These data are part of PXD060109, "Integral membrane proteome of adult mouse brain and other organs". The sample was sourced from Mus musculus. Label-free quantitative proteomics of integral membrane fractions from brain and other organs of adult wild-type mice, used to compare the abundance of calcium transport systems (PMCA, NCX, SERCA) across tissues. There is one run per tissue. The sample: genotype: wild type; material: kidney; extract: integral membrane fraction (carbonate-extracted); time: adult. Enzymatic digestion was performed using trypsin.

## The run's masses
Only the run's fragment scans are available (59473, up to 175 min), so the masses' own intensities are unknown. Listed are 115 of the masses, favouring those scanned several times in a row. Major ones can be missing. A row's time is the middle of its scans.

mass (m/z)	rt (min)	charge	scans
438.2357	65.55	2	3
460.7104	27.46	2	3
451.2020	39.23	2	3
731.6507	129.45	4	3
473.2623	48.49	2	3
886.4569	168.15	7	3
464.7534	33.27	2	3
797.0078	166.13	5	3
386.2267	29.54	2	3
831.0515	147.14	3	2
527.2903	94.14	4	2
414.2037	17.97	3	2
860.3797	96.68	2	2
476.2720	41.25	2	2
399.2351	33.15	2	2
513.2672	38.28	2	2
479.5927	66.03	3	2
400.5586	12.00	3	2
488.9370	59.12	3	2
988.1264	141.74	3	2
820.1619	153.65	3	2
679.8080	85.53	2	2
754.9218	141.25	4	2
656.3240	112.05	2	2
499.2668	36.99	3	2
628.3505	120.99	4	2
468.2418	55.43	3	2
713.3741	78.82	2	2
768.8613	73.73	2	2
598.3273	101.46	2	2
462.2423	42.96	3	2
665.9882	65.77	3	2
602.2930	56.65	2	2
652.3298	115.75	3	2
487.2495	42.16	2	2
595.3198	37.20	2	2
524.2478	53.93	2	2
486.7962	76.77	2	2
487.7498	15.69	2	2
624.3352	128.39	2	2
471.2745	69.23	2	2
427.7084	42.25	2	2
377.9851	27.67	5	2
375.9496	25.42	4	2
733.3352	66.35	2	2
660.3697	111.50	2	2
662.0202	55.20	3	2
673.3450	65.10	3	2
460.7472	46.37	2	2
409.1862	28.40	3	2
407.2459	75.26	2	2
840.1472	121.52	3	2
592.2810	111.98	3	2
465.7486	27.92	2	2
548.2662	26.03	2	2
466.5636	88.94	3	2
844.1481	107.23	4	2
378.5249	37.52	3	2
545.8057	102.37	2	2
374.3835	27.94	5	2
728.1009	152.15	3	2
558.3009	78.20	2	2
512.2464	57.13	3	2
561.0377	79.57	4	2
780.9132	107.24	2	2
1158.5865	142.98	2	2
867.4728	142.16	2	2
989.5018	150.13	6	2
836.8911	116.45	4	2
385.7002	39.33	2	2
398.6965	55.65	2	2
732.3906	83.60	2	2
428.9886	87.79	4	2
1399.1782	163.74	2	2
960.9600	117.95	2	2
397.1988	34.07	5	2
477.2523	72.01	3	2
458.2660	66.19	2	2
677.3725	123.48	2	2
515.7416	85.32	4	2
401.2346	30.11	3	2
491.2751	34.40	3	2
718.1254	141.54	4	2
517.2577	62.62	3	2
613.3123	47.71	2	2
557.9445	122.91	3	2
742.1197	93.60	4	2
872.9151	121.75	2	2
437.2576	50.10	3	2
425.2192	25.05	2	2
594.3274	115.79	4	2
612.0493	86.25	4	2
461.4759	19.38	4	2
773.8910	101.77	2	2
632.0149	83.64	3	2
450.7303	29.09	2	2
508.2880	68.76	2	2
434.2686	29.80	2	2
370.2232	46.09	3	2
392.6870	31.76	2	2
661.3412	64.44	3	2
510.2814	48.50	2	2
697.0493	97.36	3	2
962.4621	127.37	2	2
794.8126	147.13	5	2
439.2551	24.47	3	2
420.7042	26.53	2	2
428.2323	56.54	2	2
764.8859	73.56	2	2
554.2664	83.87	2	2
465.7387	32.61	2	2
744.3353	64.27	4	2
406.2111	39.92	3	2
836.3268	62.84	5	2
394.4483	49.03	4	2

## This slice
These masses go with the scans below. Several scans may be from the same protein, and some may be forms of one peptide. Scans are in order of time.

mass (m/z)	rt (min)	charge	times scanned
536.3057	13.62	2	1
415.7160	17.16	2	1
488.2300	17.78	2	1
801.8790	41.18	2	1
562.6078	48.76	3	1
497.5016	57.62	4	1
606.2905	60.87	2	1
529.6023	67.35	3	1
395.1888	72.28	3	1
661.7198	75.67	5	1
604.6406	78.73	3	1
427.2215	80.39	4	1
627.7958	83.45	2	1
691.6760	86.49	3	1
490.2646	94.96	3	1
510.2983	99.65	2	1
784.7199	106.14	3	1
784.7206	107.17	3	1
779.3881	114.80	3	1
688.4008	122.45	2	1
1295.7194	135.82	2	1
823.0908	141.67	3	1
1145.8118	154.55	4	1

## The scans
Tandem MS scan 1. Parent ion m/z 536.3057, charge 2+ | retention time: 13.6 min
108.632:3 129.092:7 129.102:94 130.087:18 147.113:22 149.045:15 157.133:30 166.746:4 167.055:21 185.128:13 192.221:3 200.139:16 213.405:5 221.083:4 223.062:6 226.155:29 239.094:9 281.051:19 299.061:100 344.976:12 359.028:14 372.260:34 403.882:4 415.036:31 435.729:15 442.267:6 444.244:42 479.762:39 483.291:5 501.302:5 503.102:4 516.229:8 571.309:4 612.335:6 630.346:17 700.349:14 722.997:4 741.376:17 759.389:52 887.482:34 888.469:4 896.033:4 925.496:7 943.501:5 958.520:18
Suggested sequence: LAKEEEPKK
Assignment confidence: near certain, 99%
Labelled peaks: 147.113 y1+; 372.260 y3+; 501.302 y4+; 630.346 y5+; 759.389 y6+; 887.482 y7+; 444.244 y7++; 958.520 y8+; 479.762 y8++; 185.128 b2+; 442.267 b4+; 571.309 b5+; 700.349 b6+; 925.496 b8+; 129.102 y1-H2O+; 130.087 y1-NH3+; 483.291 y4-H2O+; 612.335 y5-H2O+; 741.376 y6-H2O+; 435.729 y7-NH3++; 157.133 a2+; 200.139 int(AK); 226.155 int(PK); 516.229 int(KEEE)

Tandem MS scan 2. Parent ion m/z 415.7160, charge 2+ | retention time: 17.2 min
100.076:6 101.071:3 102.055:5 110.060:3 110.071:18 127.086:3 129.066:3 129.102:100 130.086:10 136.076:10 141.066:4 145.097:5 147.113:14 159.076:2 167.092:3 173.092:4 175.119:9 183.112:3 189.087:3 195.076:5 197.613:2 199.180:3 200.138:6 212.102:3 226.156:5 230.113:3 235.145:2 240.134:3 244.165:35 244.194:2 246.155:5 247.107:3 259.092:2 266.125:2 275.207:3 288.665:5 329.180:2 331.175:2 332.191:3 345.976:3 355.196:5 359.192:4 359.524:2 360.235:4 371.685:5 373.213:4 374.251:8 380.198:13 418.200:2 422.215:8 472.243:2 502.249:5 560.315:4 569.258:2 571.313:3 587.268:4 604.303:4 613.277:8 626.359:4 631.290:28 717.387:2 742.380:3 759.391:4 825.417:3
Suggested sequence: AKEEEPK
Assignment confidence: near certain, 99%
Labelled peaks: 147.113 y1+; 244.165 y2+; 373.213 y3+; 502.249 y4+; 631.290 y5+; 759.391 y6+; 380.198 y6++; 200.138 b2+; 329.180 b3+; 587.268 b5+; 129.102 y1-H2O+; 130.086 y1-NH3+; 226.156 y2-H2O+; 355.196 y3-H2O+; 613.277 y5-H2O+; 371.685 y6-NH3++; 183.112 b2-NH3+; 569.258 b5-H2O+; 102.055 E immonium

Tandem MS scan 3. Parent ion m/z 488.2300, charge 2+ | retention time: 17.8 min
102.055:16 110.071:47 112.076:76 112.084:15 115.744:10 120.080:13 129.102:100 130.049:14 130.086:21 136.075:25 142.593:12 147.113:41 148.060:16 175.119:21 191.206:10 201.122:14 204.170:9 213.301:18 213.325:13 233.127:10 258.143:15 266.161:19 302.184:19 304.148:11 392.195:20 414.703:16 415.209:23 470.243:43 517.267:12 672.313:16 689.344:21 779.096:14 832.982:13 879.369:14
Suggested sequence: unidentified

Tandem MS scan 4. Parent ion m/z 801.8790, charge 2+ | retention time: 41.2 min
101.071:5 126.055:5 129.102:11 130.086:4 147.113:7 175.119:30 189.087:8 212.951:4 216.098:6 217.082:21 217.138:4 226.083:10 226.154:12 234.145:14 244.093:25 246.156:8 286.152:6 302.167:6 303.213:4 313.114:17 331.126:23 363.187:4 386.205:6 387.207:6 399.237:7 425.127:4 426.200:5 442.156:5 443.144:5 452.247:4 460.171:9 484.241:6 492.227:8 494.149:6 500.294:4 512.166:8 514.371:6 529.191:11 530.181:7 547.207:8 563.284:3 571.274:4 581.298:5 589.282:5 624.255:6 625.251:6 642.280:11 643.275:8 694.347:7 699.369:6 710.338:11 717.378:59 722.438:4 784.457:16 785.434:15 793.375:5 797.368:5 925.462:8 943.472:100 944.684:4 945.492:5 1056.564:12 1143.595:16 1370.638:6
Suggested sequence: SENESLPEPKEESK
Assignment confidence: near certain, 99%
Labelled peaks: 147.113 y1+; 234.145 y2+; 363.187 y3+; 492.227 y4+; 717.378 y6+; 943.472 y8+; 1056.564 y9+; 1143.595 y10+; 217.082 b2+; 331.126 b3+; 460.171 b4+; 547.207 b5+; 129.102 y1-H2O+; 130.086 y1-NH3+; 699.369 y6-H2O+; 925.462 y8-H2O+; 313.114 b3-H2O+; 442.156 b4-H2O+; 443.144 b4-NH3+; 529.191 b5-H2O+; 530.181 b5-NH3+; 642.280 b6-H2O+; 189.087 a2+; 793.375 precursor-NH3++; 216.098 int(EN-CO); 226.083 int(EN-H2O); 226.154 int(PK); 244.093 int(EN); 452.247 int(PEPK); 484.241 int(EPKE); 571.274 int(PKEES); 710.338 int(PEPKEE)

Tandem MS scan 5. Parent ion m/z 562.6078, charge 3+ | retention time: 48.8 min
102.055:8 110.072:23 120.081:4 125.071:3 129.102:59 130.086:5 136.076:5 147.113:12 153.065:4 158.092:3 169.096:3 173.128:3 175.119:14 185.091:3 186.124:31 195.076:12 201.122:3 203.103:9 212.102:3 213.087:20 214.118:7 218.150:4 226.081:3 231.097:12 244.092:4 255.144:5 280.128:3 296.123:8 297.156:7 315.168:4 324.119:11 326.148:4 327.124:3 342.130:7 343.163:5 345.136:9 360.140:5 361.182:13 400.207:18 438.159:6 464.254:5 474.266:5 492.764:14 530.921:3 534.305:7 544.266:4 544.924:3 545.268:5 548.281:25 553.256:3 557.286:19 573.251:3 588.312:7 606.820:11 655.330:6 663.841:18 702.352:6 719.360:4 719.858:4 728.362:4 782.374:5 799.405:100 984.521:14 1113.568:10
Suggested sequence: (+42.01)-STENVEGKPNNLGER
Assignment confidence: near certain, 99%
Labelled peaks: 175.119 y1+; 361.182 y3+; 474.266 y4+; 588.312 y5+; 702.352 y6+; 799.405 y7+; 400.207 y7++; 464.254 y8++; 984.521 y9+; 492.764 y9++; 1113.568 y10+; 557.286 y10++; 606.820 y11++; 663.841 y12++; 728.362 y13++; 231.097 b2+; 360.140 b3+; 573.251 b5+; 158.092 y1-NH3+; 343.163 y6-NH3++; 782.374 y7-NH3+; 548.281 y10-H2O++; 655.330 y12-NH3++; 719.360 y13-H2O++; 213.087 b2-H2O+; 342.130 b3-H2O+; 102.055 a1+; 203.103 a2+; 186.124 int(GK); 212.102 int(PN); 214.118 int(NV); 226.081 int(EN-H2O); 244.092 int(EN); 297.156 int(EGK-H2O); 315.168 int(EGK); 326.148 int(PNN); 719.858 y13-H2O++ M+1

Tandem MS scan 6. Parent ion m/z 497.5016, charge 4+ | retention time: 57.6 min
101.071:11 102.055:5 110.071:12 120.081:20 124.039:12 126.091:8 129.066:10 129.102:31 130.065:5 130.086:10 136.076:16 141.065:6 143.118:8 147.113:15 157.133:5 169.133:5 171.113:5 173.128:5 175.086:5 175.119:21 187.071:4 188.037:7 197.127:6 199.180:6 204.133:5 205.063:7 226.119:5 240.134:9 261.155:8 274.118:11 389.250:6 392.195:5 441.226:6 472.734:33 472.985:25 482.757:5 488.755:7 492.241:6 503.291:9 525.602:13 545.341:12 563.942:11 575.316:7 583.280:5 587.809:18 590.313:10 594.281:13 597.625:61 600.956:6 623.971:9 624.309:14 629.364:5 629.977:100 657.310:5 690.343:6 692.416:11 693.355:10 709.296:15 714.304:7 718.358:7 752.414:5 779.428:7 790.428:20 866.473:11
Suggested sequence: VPTDREDSQRIDELSAR
Assignment confidence: near certain, 99%
Labelled peaks: 175.119 y1+; 575.316 y5+; 690.343 y6+; 587.809 y10++; 525.602 y13+++; 563.942 y14+++; 597.625 y15+++; 629.977 y16+++; 472.734 y16++++; 197.127 b2+; 169.133 a2+; 714.304 int(PTDRED); 101.071 Q immonium; 102.055 E immonium; 472.985 y16++++ M+1

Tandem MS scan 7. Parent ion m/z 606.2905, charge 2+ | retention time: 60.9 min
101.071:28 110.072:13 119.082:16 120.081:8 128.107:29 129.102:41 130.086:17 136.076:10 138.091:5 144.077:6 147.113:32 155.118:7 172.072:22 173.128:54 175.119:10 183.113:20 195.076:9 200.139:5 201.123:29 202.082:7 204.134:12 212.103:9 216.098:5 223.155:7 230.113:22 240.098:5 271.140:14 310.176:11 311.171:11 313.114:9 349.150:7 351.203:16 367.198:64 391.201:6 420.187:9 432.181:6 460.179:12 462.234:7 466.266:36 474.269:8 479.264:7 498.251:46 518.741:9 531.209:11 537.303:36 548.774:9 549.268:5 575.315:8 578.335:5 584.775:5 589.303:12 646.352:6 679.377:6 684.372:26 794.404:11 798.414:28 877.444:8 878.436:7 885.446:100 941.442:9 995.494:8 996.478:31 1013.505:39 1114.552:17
Suggested sequence: NGVM(+15.99)DTVQFGK
Assignment confidence: near certain, 99%
Labelled peaks: 147.113 y1+; 204.134 y2+; 351.203 y3+; 479.264 y4+; 578.335 y5+; 679.377 y6+; 794.404 y7+; 941.442 y8+; 549.268 y10++; 172.072 b2+; 271.140 b3+; 129.102 y1-H2O+; 130.086 y1-NH3+; 462.234 y4-NH3+; 877.444 y8-CH4SO+; 144.077 a2+; 101.071 Q immonium; 120.081 F immonium

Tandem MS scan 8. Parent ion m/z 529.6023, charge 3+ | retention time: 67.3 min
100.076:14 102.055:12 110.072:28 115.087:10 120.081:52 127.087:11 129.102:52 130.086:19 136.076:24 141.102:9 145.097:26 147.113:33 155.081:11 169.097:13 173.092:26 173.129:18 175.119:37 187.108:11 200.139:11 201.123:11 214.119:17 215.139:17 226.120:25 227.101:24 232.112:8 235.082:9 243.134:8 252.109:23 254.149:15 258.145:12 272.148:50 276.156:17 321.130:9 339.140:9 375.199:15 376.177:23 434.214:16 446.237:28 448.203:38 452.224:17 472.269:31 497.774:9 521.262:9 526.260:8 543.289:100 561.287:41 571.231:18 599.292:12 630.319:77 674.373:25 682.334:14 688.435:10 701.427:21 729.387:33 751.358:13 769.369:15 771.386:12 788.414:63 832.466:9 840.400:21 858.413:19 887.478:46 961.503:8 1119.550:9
Suggested sequence: NHSIFTSAVSPAAER
Assignment confidence: near certain, 99%
Labelled peaks: 175.119 y1+; 375.199 y3+; 446.237 y4+; 543.289 y5+; 272.148 y5++; 630.319 y6+; 729.387 y7+; 252.109 b2+; 339.140 b3+; 452.224 b4+; 599.292 b5+; 858.413 b8+; 526.260 y5-NH3+; 235.082 b2-NH3+; 321.130 b3-H2O+; 434.214 b4-H2O+; 682.334 b6-H2O+; 769.369 b7-H2O+; 840.400 b8-H2O+; 141.102 int(PA-CO); 169.097 int(PA); 173.129 int(SI-CO); 187.108 int(VS); 201.123 int(SI); 258.145 int(SAV); 102.055 E immonium; 110.072 H immonium; 120.081 F immonium

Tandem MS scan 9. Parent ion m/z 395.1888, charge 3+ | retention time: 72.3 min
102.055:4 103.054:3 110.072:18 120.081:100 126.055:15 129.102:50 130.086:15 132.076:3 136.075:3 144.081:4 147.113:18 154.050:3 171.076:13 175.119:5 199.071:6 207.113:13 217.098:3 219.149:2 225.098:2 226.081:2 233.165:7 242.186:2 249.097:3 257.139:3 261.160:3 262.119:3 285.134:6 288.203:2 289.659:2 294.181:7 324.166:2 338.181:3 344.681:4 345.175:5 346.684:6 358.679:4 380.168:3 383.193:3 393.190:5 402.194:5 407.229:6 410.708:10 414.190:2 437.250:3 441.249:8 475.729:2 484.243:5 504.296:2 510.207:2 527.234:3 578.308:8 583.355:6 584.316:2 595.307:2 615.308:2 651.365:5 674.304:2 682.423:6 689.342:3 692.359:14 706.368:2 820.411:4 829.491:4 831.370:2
Suggested sequence: ESFNQHFFK
Assignment confidence: near certain, 99%
Labelled peaks: 147.113 y1+; 294.181 y2+; 441.249 y3+; 578.308 y4+; 289.659 y4++; 706.368 y5+; 820.411 y6+; 410.708 y6++; 484.243 y7++; 129.102 y1-H2O+; 130.086 y1-NH3+; 689.342 y5-NH3+; 345.175 y5-NH3++; 402.194 y6-NH3++; 475.729 y7-NH3++; 199.071 b2-H2O+; 102.055 a1+; 257.139 int(HF-CO); 262.119 int(FN); 285.134 int(HF); 380.168 int(NQH); 527.234 int(FNQH); 110.072 H immonium; 120.081 F immonium

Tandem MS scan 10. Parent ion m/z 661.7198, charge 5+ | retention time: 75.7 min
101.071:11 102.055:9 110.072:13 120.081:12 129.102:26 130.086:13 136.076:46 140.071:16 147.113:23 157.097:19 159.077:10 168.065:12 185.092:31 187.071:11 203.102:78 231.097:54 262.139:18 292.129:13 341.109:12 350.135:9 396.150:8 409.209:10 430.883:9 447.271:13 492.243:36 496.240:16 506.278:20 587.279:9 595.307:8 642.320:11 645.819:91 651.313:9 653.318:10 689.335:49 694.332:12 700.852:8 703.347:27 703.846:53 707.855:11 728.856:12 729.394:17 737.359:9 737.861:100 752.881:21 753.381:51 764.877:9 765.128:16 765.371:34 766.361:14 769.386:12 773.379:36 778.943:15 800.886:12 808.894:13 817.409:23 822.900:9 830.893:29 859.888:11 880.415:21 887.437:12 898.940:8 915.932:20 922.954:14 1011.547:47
Suggested sequence: TEEGLQGHDHKEVALDAPSPDRTPEVSFDK
Assignment confidence: very likely, 90%
Labelled peaks: 147.113 y1+; 262.139 y2+; 409.209 y3+; 496.240 y4+; 595.307 y5+; 645.819 y11++; 430.883 y11+++; 689.335 y12++; 737.861 y13++; 492.243 y13+++; 773.379 y14++; 830.893 y15++; 887.437 y16++; 922.954 y17++; 231.097 b2+; 766.361 b14++; 822.900 b15++; 880.415 b16++; 587.279 b16+++; 915.932 b17++; 129.102 y1-H2O+; 130.086 y1-NH3+; 728.856 y13-H2O++; 203.102 a2+; 157.097 int(PS-CO); 159.077 int(EG-CO); 185.092 int(PS); 187.071 int(EG); 350.135 int(SFD); 101.071 Q immonium; 102.055 E immonium; 110.072 H immonium; 120.081 F immonium

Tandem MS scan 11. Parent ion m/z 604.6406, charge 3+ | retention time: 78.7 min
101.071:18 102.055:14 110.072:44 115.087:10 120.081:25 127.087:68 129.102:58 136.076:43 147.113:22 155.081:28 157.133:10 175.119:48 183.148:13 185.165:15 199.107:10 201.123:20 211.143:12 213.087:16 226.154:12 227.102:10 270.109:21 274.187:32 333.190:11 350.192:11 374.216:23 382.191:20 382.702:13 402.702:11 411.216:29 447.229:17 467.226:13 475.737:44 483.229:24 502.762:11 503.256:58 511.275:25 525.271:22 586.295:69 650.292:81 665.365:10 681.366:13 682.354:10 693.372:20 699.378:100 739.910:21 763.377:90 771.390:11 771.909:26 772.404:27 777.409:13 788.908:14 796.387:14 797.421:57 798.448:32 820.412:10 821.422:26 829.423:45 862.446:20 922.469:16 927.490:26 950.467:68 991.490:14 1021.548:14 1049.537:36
Suggested sequence: GPDGRPLQEVIM(+15.99)EQAR
Assignment confidence: near certain, 99%
Labelled peaks: 175.119 y1+; 374.216 y3+; 503.256 y4+; 650.292 y5+; 763.377 y6+; 382.191 y6++; 862.446 y7+; 991.490 y8+; 771.909 y13++; 829.423 y14++; 155.081 b2+; 270.109 b3+; 483.229 b5+; 693.372 b7+; 821.422 b8+; 411.216 b8++; 950.467 b9+; 475.737 b9++; 1049.537 b10+; 525.271 b10++; 586.295 y5-CH4SO+; 699.378 y6-CH4SO+; 350.192 y6-CH4SO++; 798.448 y7-CH4SO+; 927.490 y8-CH4SO+; 739.910 y13-CH4SO++; 797.421 y14-CH4SO++; 820.412 y14-H2O++; 402.702 b8-NH3++; 467.226 b9-NH3++; 127.087 a2+; 922.469 a9+; 1021.548 a10+; 183.148 int(PL-CO); 211.143 int(PL); 213.087 int(PD); 101.071 Q immonium; 102.055 E immonium; 772.404 y13++ M+1

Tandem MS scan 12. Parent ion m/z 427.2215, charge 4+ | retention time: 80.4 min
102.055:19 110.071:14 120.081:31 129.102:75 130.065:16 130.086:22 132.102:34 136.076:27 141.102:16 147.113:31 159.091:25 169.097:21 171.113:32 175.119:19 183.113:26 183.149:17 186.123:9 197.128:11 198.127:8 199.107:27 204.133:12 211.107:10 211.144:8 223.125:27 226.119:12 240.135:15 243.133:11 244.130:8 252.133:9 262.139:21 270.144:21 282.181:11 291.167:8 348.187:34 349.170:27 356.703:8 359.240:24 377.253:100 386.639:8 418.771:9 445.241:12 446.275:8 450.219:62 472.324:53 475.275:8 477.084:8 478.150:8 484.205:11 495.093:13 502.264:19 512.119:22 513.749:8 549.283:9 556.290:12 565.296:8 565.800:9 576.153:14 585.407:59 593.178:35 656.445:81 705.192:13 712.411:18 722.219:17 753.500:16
Suggested sequence: EKEDLDKWIVTSDK
Assignment confidence: very likely, 90%
Labelled peaks: 147.113 y1+; 262.139 y2+; 349.170 y3+; 450.219 y4+; 549.283 y5+; 129.102 y1-H2O+; 130.086 y1-NH3+; 244.130 y2-H2O+; 240.135 b2-H2O+; 484.205 b4-H2O+; 513.749 b8-H2O++; 102.055 a1+; 159.091 W immonium
Likely also present: TPALIALR (2+, m/z 427.78): 175.119 y1+; 199.107 b2+; 270.144 b3+; 359.240 y3+; 472.324 y4+; 585.407 y5+; 656.445 y6+; 753.500 y7+

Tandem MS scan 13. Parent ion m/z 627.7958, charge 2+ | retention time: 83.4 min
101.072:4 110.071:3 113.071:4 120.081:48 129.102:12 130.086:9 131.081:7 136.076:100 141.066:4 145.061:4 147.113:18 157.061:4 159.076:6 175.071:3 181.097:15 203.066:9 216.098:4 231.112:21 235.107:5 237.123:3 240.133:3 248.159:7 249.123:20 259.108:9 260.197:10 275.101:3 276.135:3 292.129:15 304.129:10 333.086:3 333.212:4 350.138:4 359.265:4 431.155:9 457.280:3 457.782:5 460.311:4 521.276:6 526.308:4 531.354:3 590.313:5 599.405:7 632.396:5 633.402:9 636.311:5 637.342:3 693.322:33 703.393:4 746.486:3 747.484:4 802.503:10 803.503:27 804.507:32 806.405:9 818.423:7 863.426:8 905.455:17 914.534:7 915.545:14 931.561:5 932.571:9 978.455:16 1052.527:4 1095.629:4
Suggested sequence: SDFSDLEQSVK
Assignment confidence: near certain, 99%
Labelled peaks: 147.113 y1+; 333.212 y3+; 590.313 y5+; 703.393 y6+; 818.423 y7+; 905.455 y8+; 1052.527 y9+; 203.066 b2+; 350.138 b3+; 129.102 y1-H2O+; 130.086 y1-NH3+; 175.071 a2+; 101.072 Q immonium; 120.081 F immonium
Likely also present: GTYQGLTATVLK (2+, m/z 626.35): 159.076 b2+; 260.197 y2+; 359.265 y3+; 460.311 y4+; 632.396 y6+; 802.503 y8+

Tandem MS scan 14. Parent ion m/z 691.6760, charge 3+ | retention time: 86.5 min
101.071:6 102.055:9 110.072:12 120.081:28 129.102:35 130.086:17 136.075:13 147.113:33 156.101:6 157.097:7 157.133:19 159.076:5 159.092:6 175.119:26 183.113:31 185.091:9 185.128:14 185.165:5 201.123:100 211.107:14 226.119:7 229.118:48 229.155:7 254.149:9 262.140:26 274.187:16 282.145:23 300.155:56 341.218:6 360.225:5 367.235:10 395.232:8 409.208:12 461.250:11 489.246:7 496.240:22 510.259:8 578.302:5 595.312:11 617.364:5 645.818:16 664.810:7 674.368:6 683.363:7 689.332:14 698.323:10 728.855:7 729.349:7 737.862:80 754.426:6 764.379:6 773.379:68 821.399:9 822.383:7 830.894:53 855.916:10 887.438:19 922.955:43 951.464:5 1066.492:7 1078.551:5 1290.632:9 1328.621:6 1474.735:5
Against scan 10, the neutral mass is about 1231.56 Da lighter. The peaks in common include scan 10's y5+, y11++, y12++, y13++, y14++, y15++, y16++ and y17++.
Suggested sequence: EVALDAPSPDRTPEVSFDK
Assignment confidence: near certain, 99%
Labelled peaks: 147.113 y1+; 262.140 y2+; 409.208 y3+; 496.240 y4+; 595.312 y5+; 821.399 y7+; 1078.551 y9+; 1290.632 y11+; 645.818 y11++; 689.332 y12++; 737.862 y13++; 773.379 y14++; 830.894 y15++; 887.438 y16++; 922.955 y17++; 229.118 b2+; 300.155 b3+; 129.102 y1-H2O+; 130.086 y1-NH3+; 728.855 y13-H2O++; 729.349 y13-NH3++; 764.379 y14-H2O++; 822.383 y15-NH3++; 211.107 b2-H2O+; 282.145 b3-H2O+; 395.232 b4-H2O+; 510.259 b5-H2O+; 102.055 a1+; 201.123 a2+; 157.097 int(PS-CO); 157.133 int(AL-CO); 185.091 int(PS); 185.128 int(AL); 120.081 F immonium

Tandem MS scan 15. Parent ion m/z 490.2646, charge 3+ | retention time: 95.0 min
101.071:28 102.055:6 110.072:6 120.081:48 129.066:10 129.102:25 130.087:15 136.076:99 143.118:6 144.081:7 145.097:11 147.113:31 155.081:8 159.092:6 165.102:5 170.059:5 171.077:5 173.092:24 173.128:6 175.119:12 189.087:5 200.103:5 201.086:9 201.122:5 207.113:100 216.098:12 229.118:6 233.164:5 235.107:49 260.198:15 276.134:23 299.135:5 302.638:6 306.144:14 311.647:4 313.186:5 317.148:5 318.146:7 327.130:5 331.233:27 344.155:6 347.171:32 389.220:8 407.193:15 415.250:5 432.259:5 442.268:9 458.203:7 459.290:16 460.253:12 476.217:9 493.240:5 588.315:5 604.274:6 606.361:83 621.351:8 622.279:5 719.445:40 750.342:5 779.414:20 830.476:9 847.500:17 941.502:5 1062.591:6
Suggested sequence: AYATSQQIFQAIK
Assignment confidence: near certain, 99%
Labelled peaks: 147.113 y1+; 260.198 y2+; 331.233 y3+; 459.290 y4+; 606.361 y5+; 719.445 y6+; 847.500 y7+; 1062.591 y9+; 235.107 b2+; 306.144 b3+; 407.193 b4+; 622.279 b6+; 750.342 b7+; 129.102 y1-H2O+; 130.087 y1-NH3+; 442.268 y4-NH3+; 830.476 y7-NH3+; 476.217 b5-H2O+; 604.274 b6-H2O+; 207.113 a2+; 145.097 int(AT-CO); 155.081 int(AT-H2O); 171.077 int(TS-H2O); 173.092 int(AT); 189.087 int(TS); 200.103 int(QA); 216.098 int(SQ); 276.134 int(FQ); 313.186 int(QAI); 344.155 int(SQQ); 347.171 int(FQA); 389.220 int(QIF); 460.253 int(IFQA); 101.071 Q immonium; 120.081 F immonium; 136.076 Y immonium

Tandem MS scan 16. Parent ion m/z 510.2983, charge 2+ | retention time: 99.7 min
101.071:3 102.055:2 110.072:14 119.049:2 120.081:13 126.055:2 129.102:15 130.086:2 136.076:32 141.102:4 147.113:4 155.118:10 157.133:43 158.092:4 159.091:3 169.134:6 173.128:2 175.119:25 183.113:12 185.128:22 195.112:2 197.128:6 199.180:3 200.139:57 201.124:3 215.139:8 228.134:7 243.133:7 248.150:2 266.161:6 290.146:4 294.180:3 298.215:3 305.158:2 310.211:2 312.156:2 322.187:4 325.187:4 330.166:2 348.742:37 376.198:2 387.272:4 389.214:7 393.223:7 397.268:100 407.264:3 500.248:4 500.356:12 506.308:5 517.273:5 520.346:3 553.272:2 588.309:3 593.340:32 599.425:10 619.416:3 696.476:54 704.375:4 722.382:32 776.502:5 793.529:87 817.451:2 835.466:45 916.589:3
Suggested sequence: AILESIAFR
Assignment confidence: near certain, 99%
Labelled peaks: 175.119 y1+; 322.187 y2+; 393.223 y3+; 506.308 y4+; 593.340 y5+; 722.382 y6+; 835.466 y7+; 185.128 b2+; 298.215 b3+; 158.092 y1-NH3+; 305.158 y2-NH3+; 376.198 y3-NH3+; 704.375 y6-H2O+; 817.451 y7-H2O+; 157.133 a2+; 312.156 int(LES-H2O); 330.166 int(LES); 102.055 E immonium; 120.081 F immonium
Likely also present: NLPPVLLVR (2+, m/z 510.83): 228.134 b2+; 325.187 b3+; 387.272 y3+; 500.356 y4+; 599.425 y5+; 696.476 y6+; 793.529 y7+

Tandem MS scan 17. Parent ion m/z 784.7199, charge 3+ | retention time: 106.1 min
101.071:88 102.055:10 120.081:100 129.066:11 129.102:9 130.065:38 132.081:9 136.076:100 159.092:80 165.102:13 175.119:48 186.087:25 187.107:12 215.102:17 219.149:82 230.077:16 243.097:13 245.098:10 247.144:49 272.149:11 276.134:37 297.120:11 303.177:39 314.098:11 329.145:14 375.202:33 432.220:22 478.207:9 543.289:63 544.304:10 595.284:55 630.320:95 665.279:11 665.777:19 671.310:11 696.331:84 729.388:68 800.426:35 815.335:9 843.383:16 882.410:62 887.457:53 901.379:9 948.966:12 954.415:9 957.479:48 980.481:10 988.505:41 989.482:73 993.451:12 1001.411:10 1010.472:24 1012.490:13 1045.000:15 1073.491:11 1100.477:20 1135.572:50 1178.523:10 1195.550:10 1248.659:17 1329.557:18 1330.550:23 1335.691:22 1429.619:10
Relative to scan 8, this peptide measures about 765.35 Da heavier. The peaks in common include scan 8's y1+, y5+, y5++, y6+ and y7+.
Suggested sequence: VFQPM(+15.99)FNHSIFTSAVSPAAER
Assignment confidence: near certain, 99%
Labelled peaks: 175.119 y1+; 543.289 y5+; 272.149 y5++; 630.320 y6+; 729.388 y7+; 800.426 y8+; 887.457 y9+; 988.505 y10+; 1135.572 y11+; 1248.659 y12+; 1335.691 y13+; 247.144 b2+; 375.202 b3+; 989.482 b18++; 1045.000 y19-NH3++; 980.481 b18-H2O++; 219.149 a2+; 187.107 int(VS); 276.134 int(FQ); 101.071 Q immonium; 102.055 E immonium; 120.081 F immonium

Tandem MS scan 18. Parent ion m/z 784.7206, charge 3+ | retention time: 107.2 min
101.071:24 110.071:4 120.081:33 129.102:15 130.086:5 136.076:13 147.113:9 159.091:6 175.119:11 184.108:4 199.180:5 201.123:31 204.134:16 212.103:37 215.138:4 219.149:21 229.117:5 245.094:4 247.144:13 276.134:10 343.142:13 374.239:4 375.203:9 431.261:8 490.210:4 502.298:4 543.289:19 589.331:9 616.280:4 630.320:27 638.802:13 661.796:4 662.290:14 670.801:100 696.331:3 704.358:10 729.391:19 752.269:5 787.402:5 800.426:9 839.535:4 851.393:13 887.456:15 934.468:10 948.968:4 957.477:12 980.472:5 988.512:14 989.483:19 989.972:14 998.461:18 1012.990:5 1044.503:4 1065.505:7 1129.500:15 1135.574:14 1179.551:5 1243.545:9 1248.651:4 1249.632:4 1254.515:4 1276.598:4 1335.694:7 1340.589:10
The same precursor as scan 17. Recurring here: scan 17's y6+, y7+, y8+, y9+, y10+, y11+, y12+ and y13+.
Suggested sequence: VFQPM(+15.99)FNHSIFTSAVSPAAER
Assignment confidence: near certain, 99%
Labelled peaks: 175.119 y1+; 543.289 y5+; 630.320 y6+; 729.391 y7+; 800.426 y8+; 887.456 y9+; 988.512 y10+; 1135.574 y11+; 1248.651 y12+; 1335.694 y13+; 247.144 b2+; 375.203 b3+; 989.483 b18++; 1044.503 y19-H2O++; 980.472 b18-H2O++; 219.149 a2+; 101.071 Q immonium; 110.071 H immonium; 120.081 F immonium
Likely also present: DIPNMFM(+15.99)DSAGGLGK (2+, m/z 784.86): 147.113 y1+; 204.134 y2+; 229.117 b2+; 374.239 y4+; 431.261 y5+; 502.298 y6+; 589.331 y7+; 704.358 y8+; 851.393 y9+; 998.461 y10+; 1129.500 y11+; 1243.545 y12+; 1340.589 y13+

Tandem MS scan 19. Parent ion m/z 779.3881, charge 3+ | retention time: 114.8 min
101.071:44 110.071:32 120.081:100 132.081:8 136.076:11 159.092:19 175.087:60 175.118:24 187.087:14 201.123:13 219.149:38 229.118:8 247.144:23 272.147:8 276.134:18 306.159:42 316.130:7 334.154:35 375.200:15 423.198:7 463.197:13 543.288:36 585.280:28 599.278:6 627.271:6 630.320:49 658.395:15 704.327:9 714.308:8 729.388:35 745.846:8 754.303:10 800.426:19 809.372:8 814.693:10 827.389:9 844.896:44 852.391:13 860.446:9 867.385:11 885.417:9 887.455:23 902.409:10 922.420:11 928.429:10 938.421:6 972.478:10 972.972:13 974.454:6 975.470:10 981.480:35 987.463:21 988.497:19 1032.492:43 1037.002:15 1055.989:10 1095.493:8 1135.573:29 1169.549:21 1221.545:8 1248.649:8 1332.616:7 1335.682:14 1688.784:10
Relative to scan 17, this peptide measures about 16.00 Da lighter. The peaks in common include that scan's y6+, y7+, y8+, y9+, y10+, y11+, y12+ and y13+. Shifted by that mass, divided by the ion's charge: scan 17's b18++ to 981.480.
Suggested sequence: VFQPMFNHSIFTSAVSPAAER
Assignment confidence: near certain, 99%
Labelled peaks: 175.118 y1+; 543.288 y5+; 272.147 y5++; 630.320 y6+; 729.388 y7+; 800.426 y8+; 887.455 y9+; 988.497 y10+; 1135.573 y11+; 1248.649 y12+; 1335.682 y13+; 247.144 b2+; 375.200 b3+; 981.480 b18++; 1037.002 y19-NH3++; 585.280 b5-H2O+; 972.478 b18-H2O++; 972.972 b18-NH3++; 219.149 a2+; 201.123 int(SI); 276.134 int(FQ); 627.271 int(PMFNH); 101.071 Q immonium; 110.071 H immonium; 120.081 F immonium
Likely also present: FWEVISDEHGIDPTGTYHGDSDLQLER (4+, m/z 779.86): 334.154 b2+; 463.197 b3+; 860.446 y7+; 975.470 y8+; 1032.492 y9+; 1169.549 y10+; 1332.616 y11+; 1688.784 y15+

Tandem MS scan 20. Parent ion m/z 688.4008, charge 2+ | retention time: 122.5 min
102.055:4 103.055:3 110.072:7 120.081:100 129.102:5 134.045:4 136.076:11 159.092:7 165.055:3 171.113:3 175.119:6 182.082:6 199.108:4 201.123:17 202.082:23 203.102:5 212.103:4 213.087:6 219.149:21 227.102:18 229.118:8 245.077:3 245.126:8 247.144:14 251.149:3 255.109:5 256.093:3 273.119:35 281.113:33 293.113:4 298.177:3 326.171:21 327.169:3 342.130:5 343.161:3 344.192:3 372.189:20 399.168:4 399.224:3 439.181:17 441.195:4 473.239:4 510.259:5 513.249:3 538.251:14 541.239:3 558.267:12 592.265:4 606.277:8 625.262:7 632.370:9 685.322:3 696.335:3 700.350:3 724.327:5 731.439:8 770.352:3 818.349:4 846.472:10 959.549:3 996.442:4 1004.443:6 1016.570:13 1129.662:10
Suggested sequence: FVLGLDVGSTVIR
Assignment confidence: near certain, 99%
Labelled peaks: 175.119 y1+; 632.370 y6+; 731.439 y7+; 846.472 y8+; 959.549 y9+; 1016.570 y10+; 1129.662 y11+; 247.144 b2+; 219.149 a2+; 399.224 int(LGLD); 120.081 F immonium

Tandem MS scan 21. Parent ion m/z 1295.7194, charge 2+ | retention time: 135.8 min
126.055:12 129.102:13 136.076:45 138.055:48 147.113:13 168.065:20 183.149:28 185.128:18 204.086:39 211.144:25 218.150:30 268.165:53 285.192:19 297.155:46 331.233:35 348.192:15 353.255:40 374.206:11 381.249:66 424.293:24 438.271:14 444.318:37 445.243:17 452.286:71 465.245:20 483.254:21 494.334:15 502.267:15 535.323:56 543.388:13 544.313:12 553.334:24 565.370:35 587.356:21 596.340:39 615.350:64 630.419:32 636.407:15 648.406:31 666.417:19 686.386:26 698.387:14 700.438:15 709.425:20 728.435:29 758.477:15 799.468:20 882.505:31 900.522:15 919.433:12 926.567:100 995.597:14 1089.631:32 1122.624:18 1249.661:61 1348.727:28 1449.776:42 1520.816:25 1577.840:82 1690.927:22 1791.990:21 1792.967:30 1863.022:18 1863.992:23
Suggested sequence: IAYPLGLATLGATVC(+57.02)YPAQSVIIAK
Assignment confidence: near certain, 99%
Labelled peaks: 147.113 y1+; 218.150 y2+; 331.233 y3+; 444.318 y4+; 543.388 y5+; 630.419 y6+; 758.477 y7+; 926.567 y9+; 1089.631 y10+; 1249.661 y11+; 1348.727 y12+; 1449.776 y13+; 1520.816 y14+; 1577.840 y15+; 1690.927 y16+; 1863.022 y18+; 185.128 b2+; 348.192 b3+; 445.243 b4+; 615.350 b6+; 728.435 b7+; 799.468 b8+; 900.522 b9+; 129.102 y1-H2O+; 882.505 b9-H2O+; 995.597 b10-H2O+; 587.356 a6+; 700.438 a7+; 183.149 int(PL-CO); 211.144 int(PL); 268.165 int(PLG); 297.155 int(PAQ); 374.206 int(YPL); 381.249 int(PLGL); 452.286 int(PLGLA); 483.254 int(PAQSV); 553.334 int(PLGLAT); 596.340 int(PAQSVI); 136.076 Y immonium

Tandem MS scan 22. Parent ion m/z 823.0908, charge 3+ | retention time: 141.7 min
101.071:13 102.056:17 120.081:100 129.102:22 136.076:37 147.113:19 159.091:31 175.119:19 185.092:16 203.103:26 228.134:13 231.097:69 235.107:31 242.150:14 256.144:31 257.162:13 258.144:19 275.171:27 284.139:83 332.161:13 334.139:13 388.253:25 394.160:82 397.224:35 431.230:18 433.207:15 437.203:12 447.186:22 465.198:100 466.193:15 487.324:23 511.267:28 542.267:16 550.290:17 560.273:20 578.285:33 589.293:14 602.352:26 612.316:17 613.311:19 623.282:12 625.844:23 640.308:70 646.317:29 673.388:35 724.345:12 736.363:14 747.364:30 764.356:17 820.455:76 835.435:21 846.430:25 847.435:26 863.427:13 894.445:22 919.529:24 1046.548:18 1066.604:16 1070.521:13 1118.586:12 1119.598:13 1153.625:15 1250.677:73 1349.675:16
Suggested sequence: TEYAIPWLNEPSFVFADVIQK
Assignment confidence: near certain, 99%
Labelled peaks: 147.113 y1+; 275.171 y2+; 388.253 y3+; 487.324 y4+; 602.352 y5+; 673.388 y6+; 820.455 y7+; 919.529 y8+; 1153.625 y10+; 1250.677 y11+; 625.844 y11++; 231.097 b2+; 394.160 b3+; 465.198 b4+; 578.285 b5+; 129.102 y1-H2O+; 257.162 y2-H2O+; 258.144 y2-NH3+; 447.186 b4-H2O+; 560.273 b5-H2O+; 1070.521 b9-H2O+; 203.103 a2+; 437.203 a4+; 550.290 a5+; 185.092 int(PS); 228.134 int(LN); 235.107 int(YA); 242.150 int(IQ); 256.144 int(PW-CO); 284.139 int(PW); 332.161 int(PSF); 334.139 int(FAD); 397.224 int(IPW); 431.230 int(PSFV); 433.207 int(VFAD); 511.267 int(PWLN); 640.308 int(PWLNE); 101.071 Q immonium; 102.056 E immonium; 120.081 F immonium; 136.076 Y immonium; 159.091 W immonium
Likely also present: GHMLADVVAIIGTQDIVFGEIDR (3+, m/z 823.77): 175.119 y1+; 589.293 y5+; 724.345 b7+; 736.363 y6+; 835.435 y7+; 894.445 b9+; 1349.675 y12+

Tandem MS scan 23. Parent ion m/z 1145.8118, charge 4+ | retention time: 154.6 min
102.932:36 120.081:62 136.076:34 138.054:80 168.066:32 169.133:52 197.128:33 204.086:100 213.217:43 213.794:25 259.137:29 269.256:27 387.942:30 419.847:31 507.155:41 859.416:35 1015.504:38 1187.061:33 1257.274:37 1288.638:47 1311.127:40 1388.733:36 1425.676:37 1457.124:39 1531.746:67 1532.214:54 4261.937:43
Suggested sequence: unidentified

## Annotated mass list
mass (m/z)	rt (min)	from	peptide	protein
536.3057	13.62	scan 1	LAKEEEPKK	Apool
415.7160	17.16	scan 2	AKEEEPK	Apool
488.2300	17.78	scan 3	not assigned	-
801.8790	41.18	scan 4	SENESLPEPKEESK	Apool
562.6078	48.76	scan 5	(+42.01)-STENVEGKPNNLGER	Slc4a4 (or a close relative)
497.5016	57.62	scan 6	VPTDREDSQRIDELSAR	Sema4d
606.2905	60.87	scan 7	NGVM(+15.99)DTVQFGK	Apool
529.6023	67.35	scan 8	NHSIFTSAVSPAAER	Slc4a4 (or a close relative)
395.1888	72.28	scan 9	ESFNQHFFK	Sema4d
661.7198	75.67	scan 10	TEEGLQGHDHKEVALDAPSPDRTPEVSFDK	Ndufaf1
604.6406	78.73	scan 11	GPDGRPLQEVIM(+15.99)EQAR	Ndufaf1
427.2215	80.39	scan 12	EKEDLDKWIVTSDK	Ndufaf1
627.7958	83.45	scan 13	SDFSDLEQSVK	Sema4d
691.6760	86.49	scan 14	EVALDAPSPDRTPEVSFDK	Ndufaf1
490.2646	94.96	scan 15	AYATSQQIFQAIK	Apool
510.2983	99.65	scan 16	AILESIAFR	Gk5
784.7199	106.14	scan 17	VFQPM(+15.99)FNHSIFTSAVSPAAER	Slc4a4 (or a close relative)
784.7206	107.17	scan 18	VFQPM(+15.99)FNHSIFTSAVSPAAER	Slc4a4 (or a close relative)
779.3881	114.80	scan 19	VFQPMFNHSIFTSAVSPAAER	Slc4a4 (or a close relative)
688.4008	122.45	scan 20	FVLGLDVGSTVIR	Gk5
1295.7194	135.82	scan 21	IAYPLGLATLGATVC(+57.02)YPAQSVIIAK	Apool
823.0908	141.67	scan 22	TEYAIPWLNEPSFVFADVIQK	Sema4d
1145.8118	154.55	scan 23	not assigned	-

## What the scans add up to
- Scans 1, 2, 4, 7, 15 and 21: 6 peptides of MICOS complex subunit Mic27 (Apool, Q78IK4). These scans cover residues 25-33, 88-98, 138-162, 168-180 and 187-200 of its 265 residues.
- Scans 5, 8, 17, 18 and 19: 3 peptides of Isoform 2 of Electrogenic sodium bicarbonate cotransporter 1 (Slc4a4, O88343-2). These scans cover residues 2-16 and 27-47 of its 1035 residues. Each could also come from a close relative.
- Scans 6, 9, 13 and 22: 4 peptides of Semaphorin-4D (Sema4d, O09126). These scans cover residues 199-219, 559-567, 779-789 and 825-841 of its 861 residues.
- Scans 10, 11, 12 and 14: 4 peptides of Complex I intermediate-associated protein 30, mitochondrial (Ndufaf1, Q9CWX2). These scans cover residues 56-85, 108-123 and 130-143 of its 328 residues.
- Scans 16 and 20: 2 peptides of Glycerol kinase 5 (Gk5, Q8BX05). These scans cover residues 25-37 and 413-421 of its 534 residues.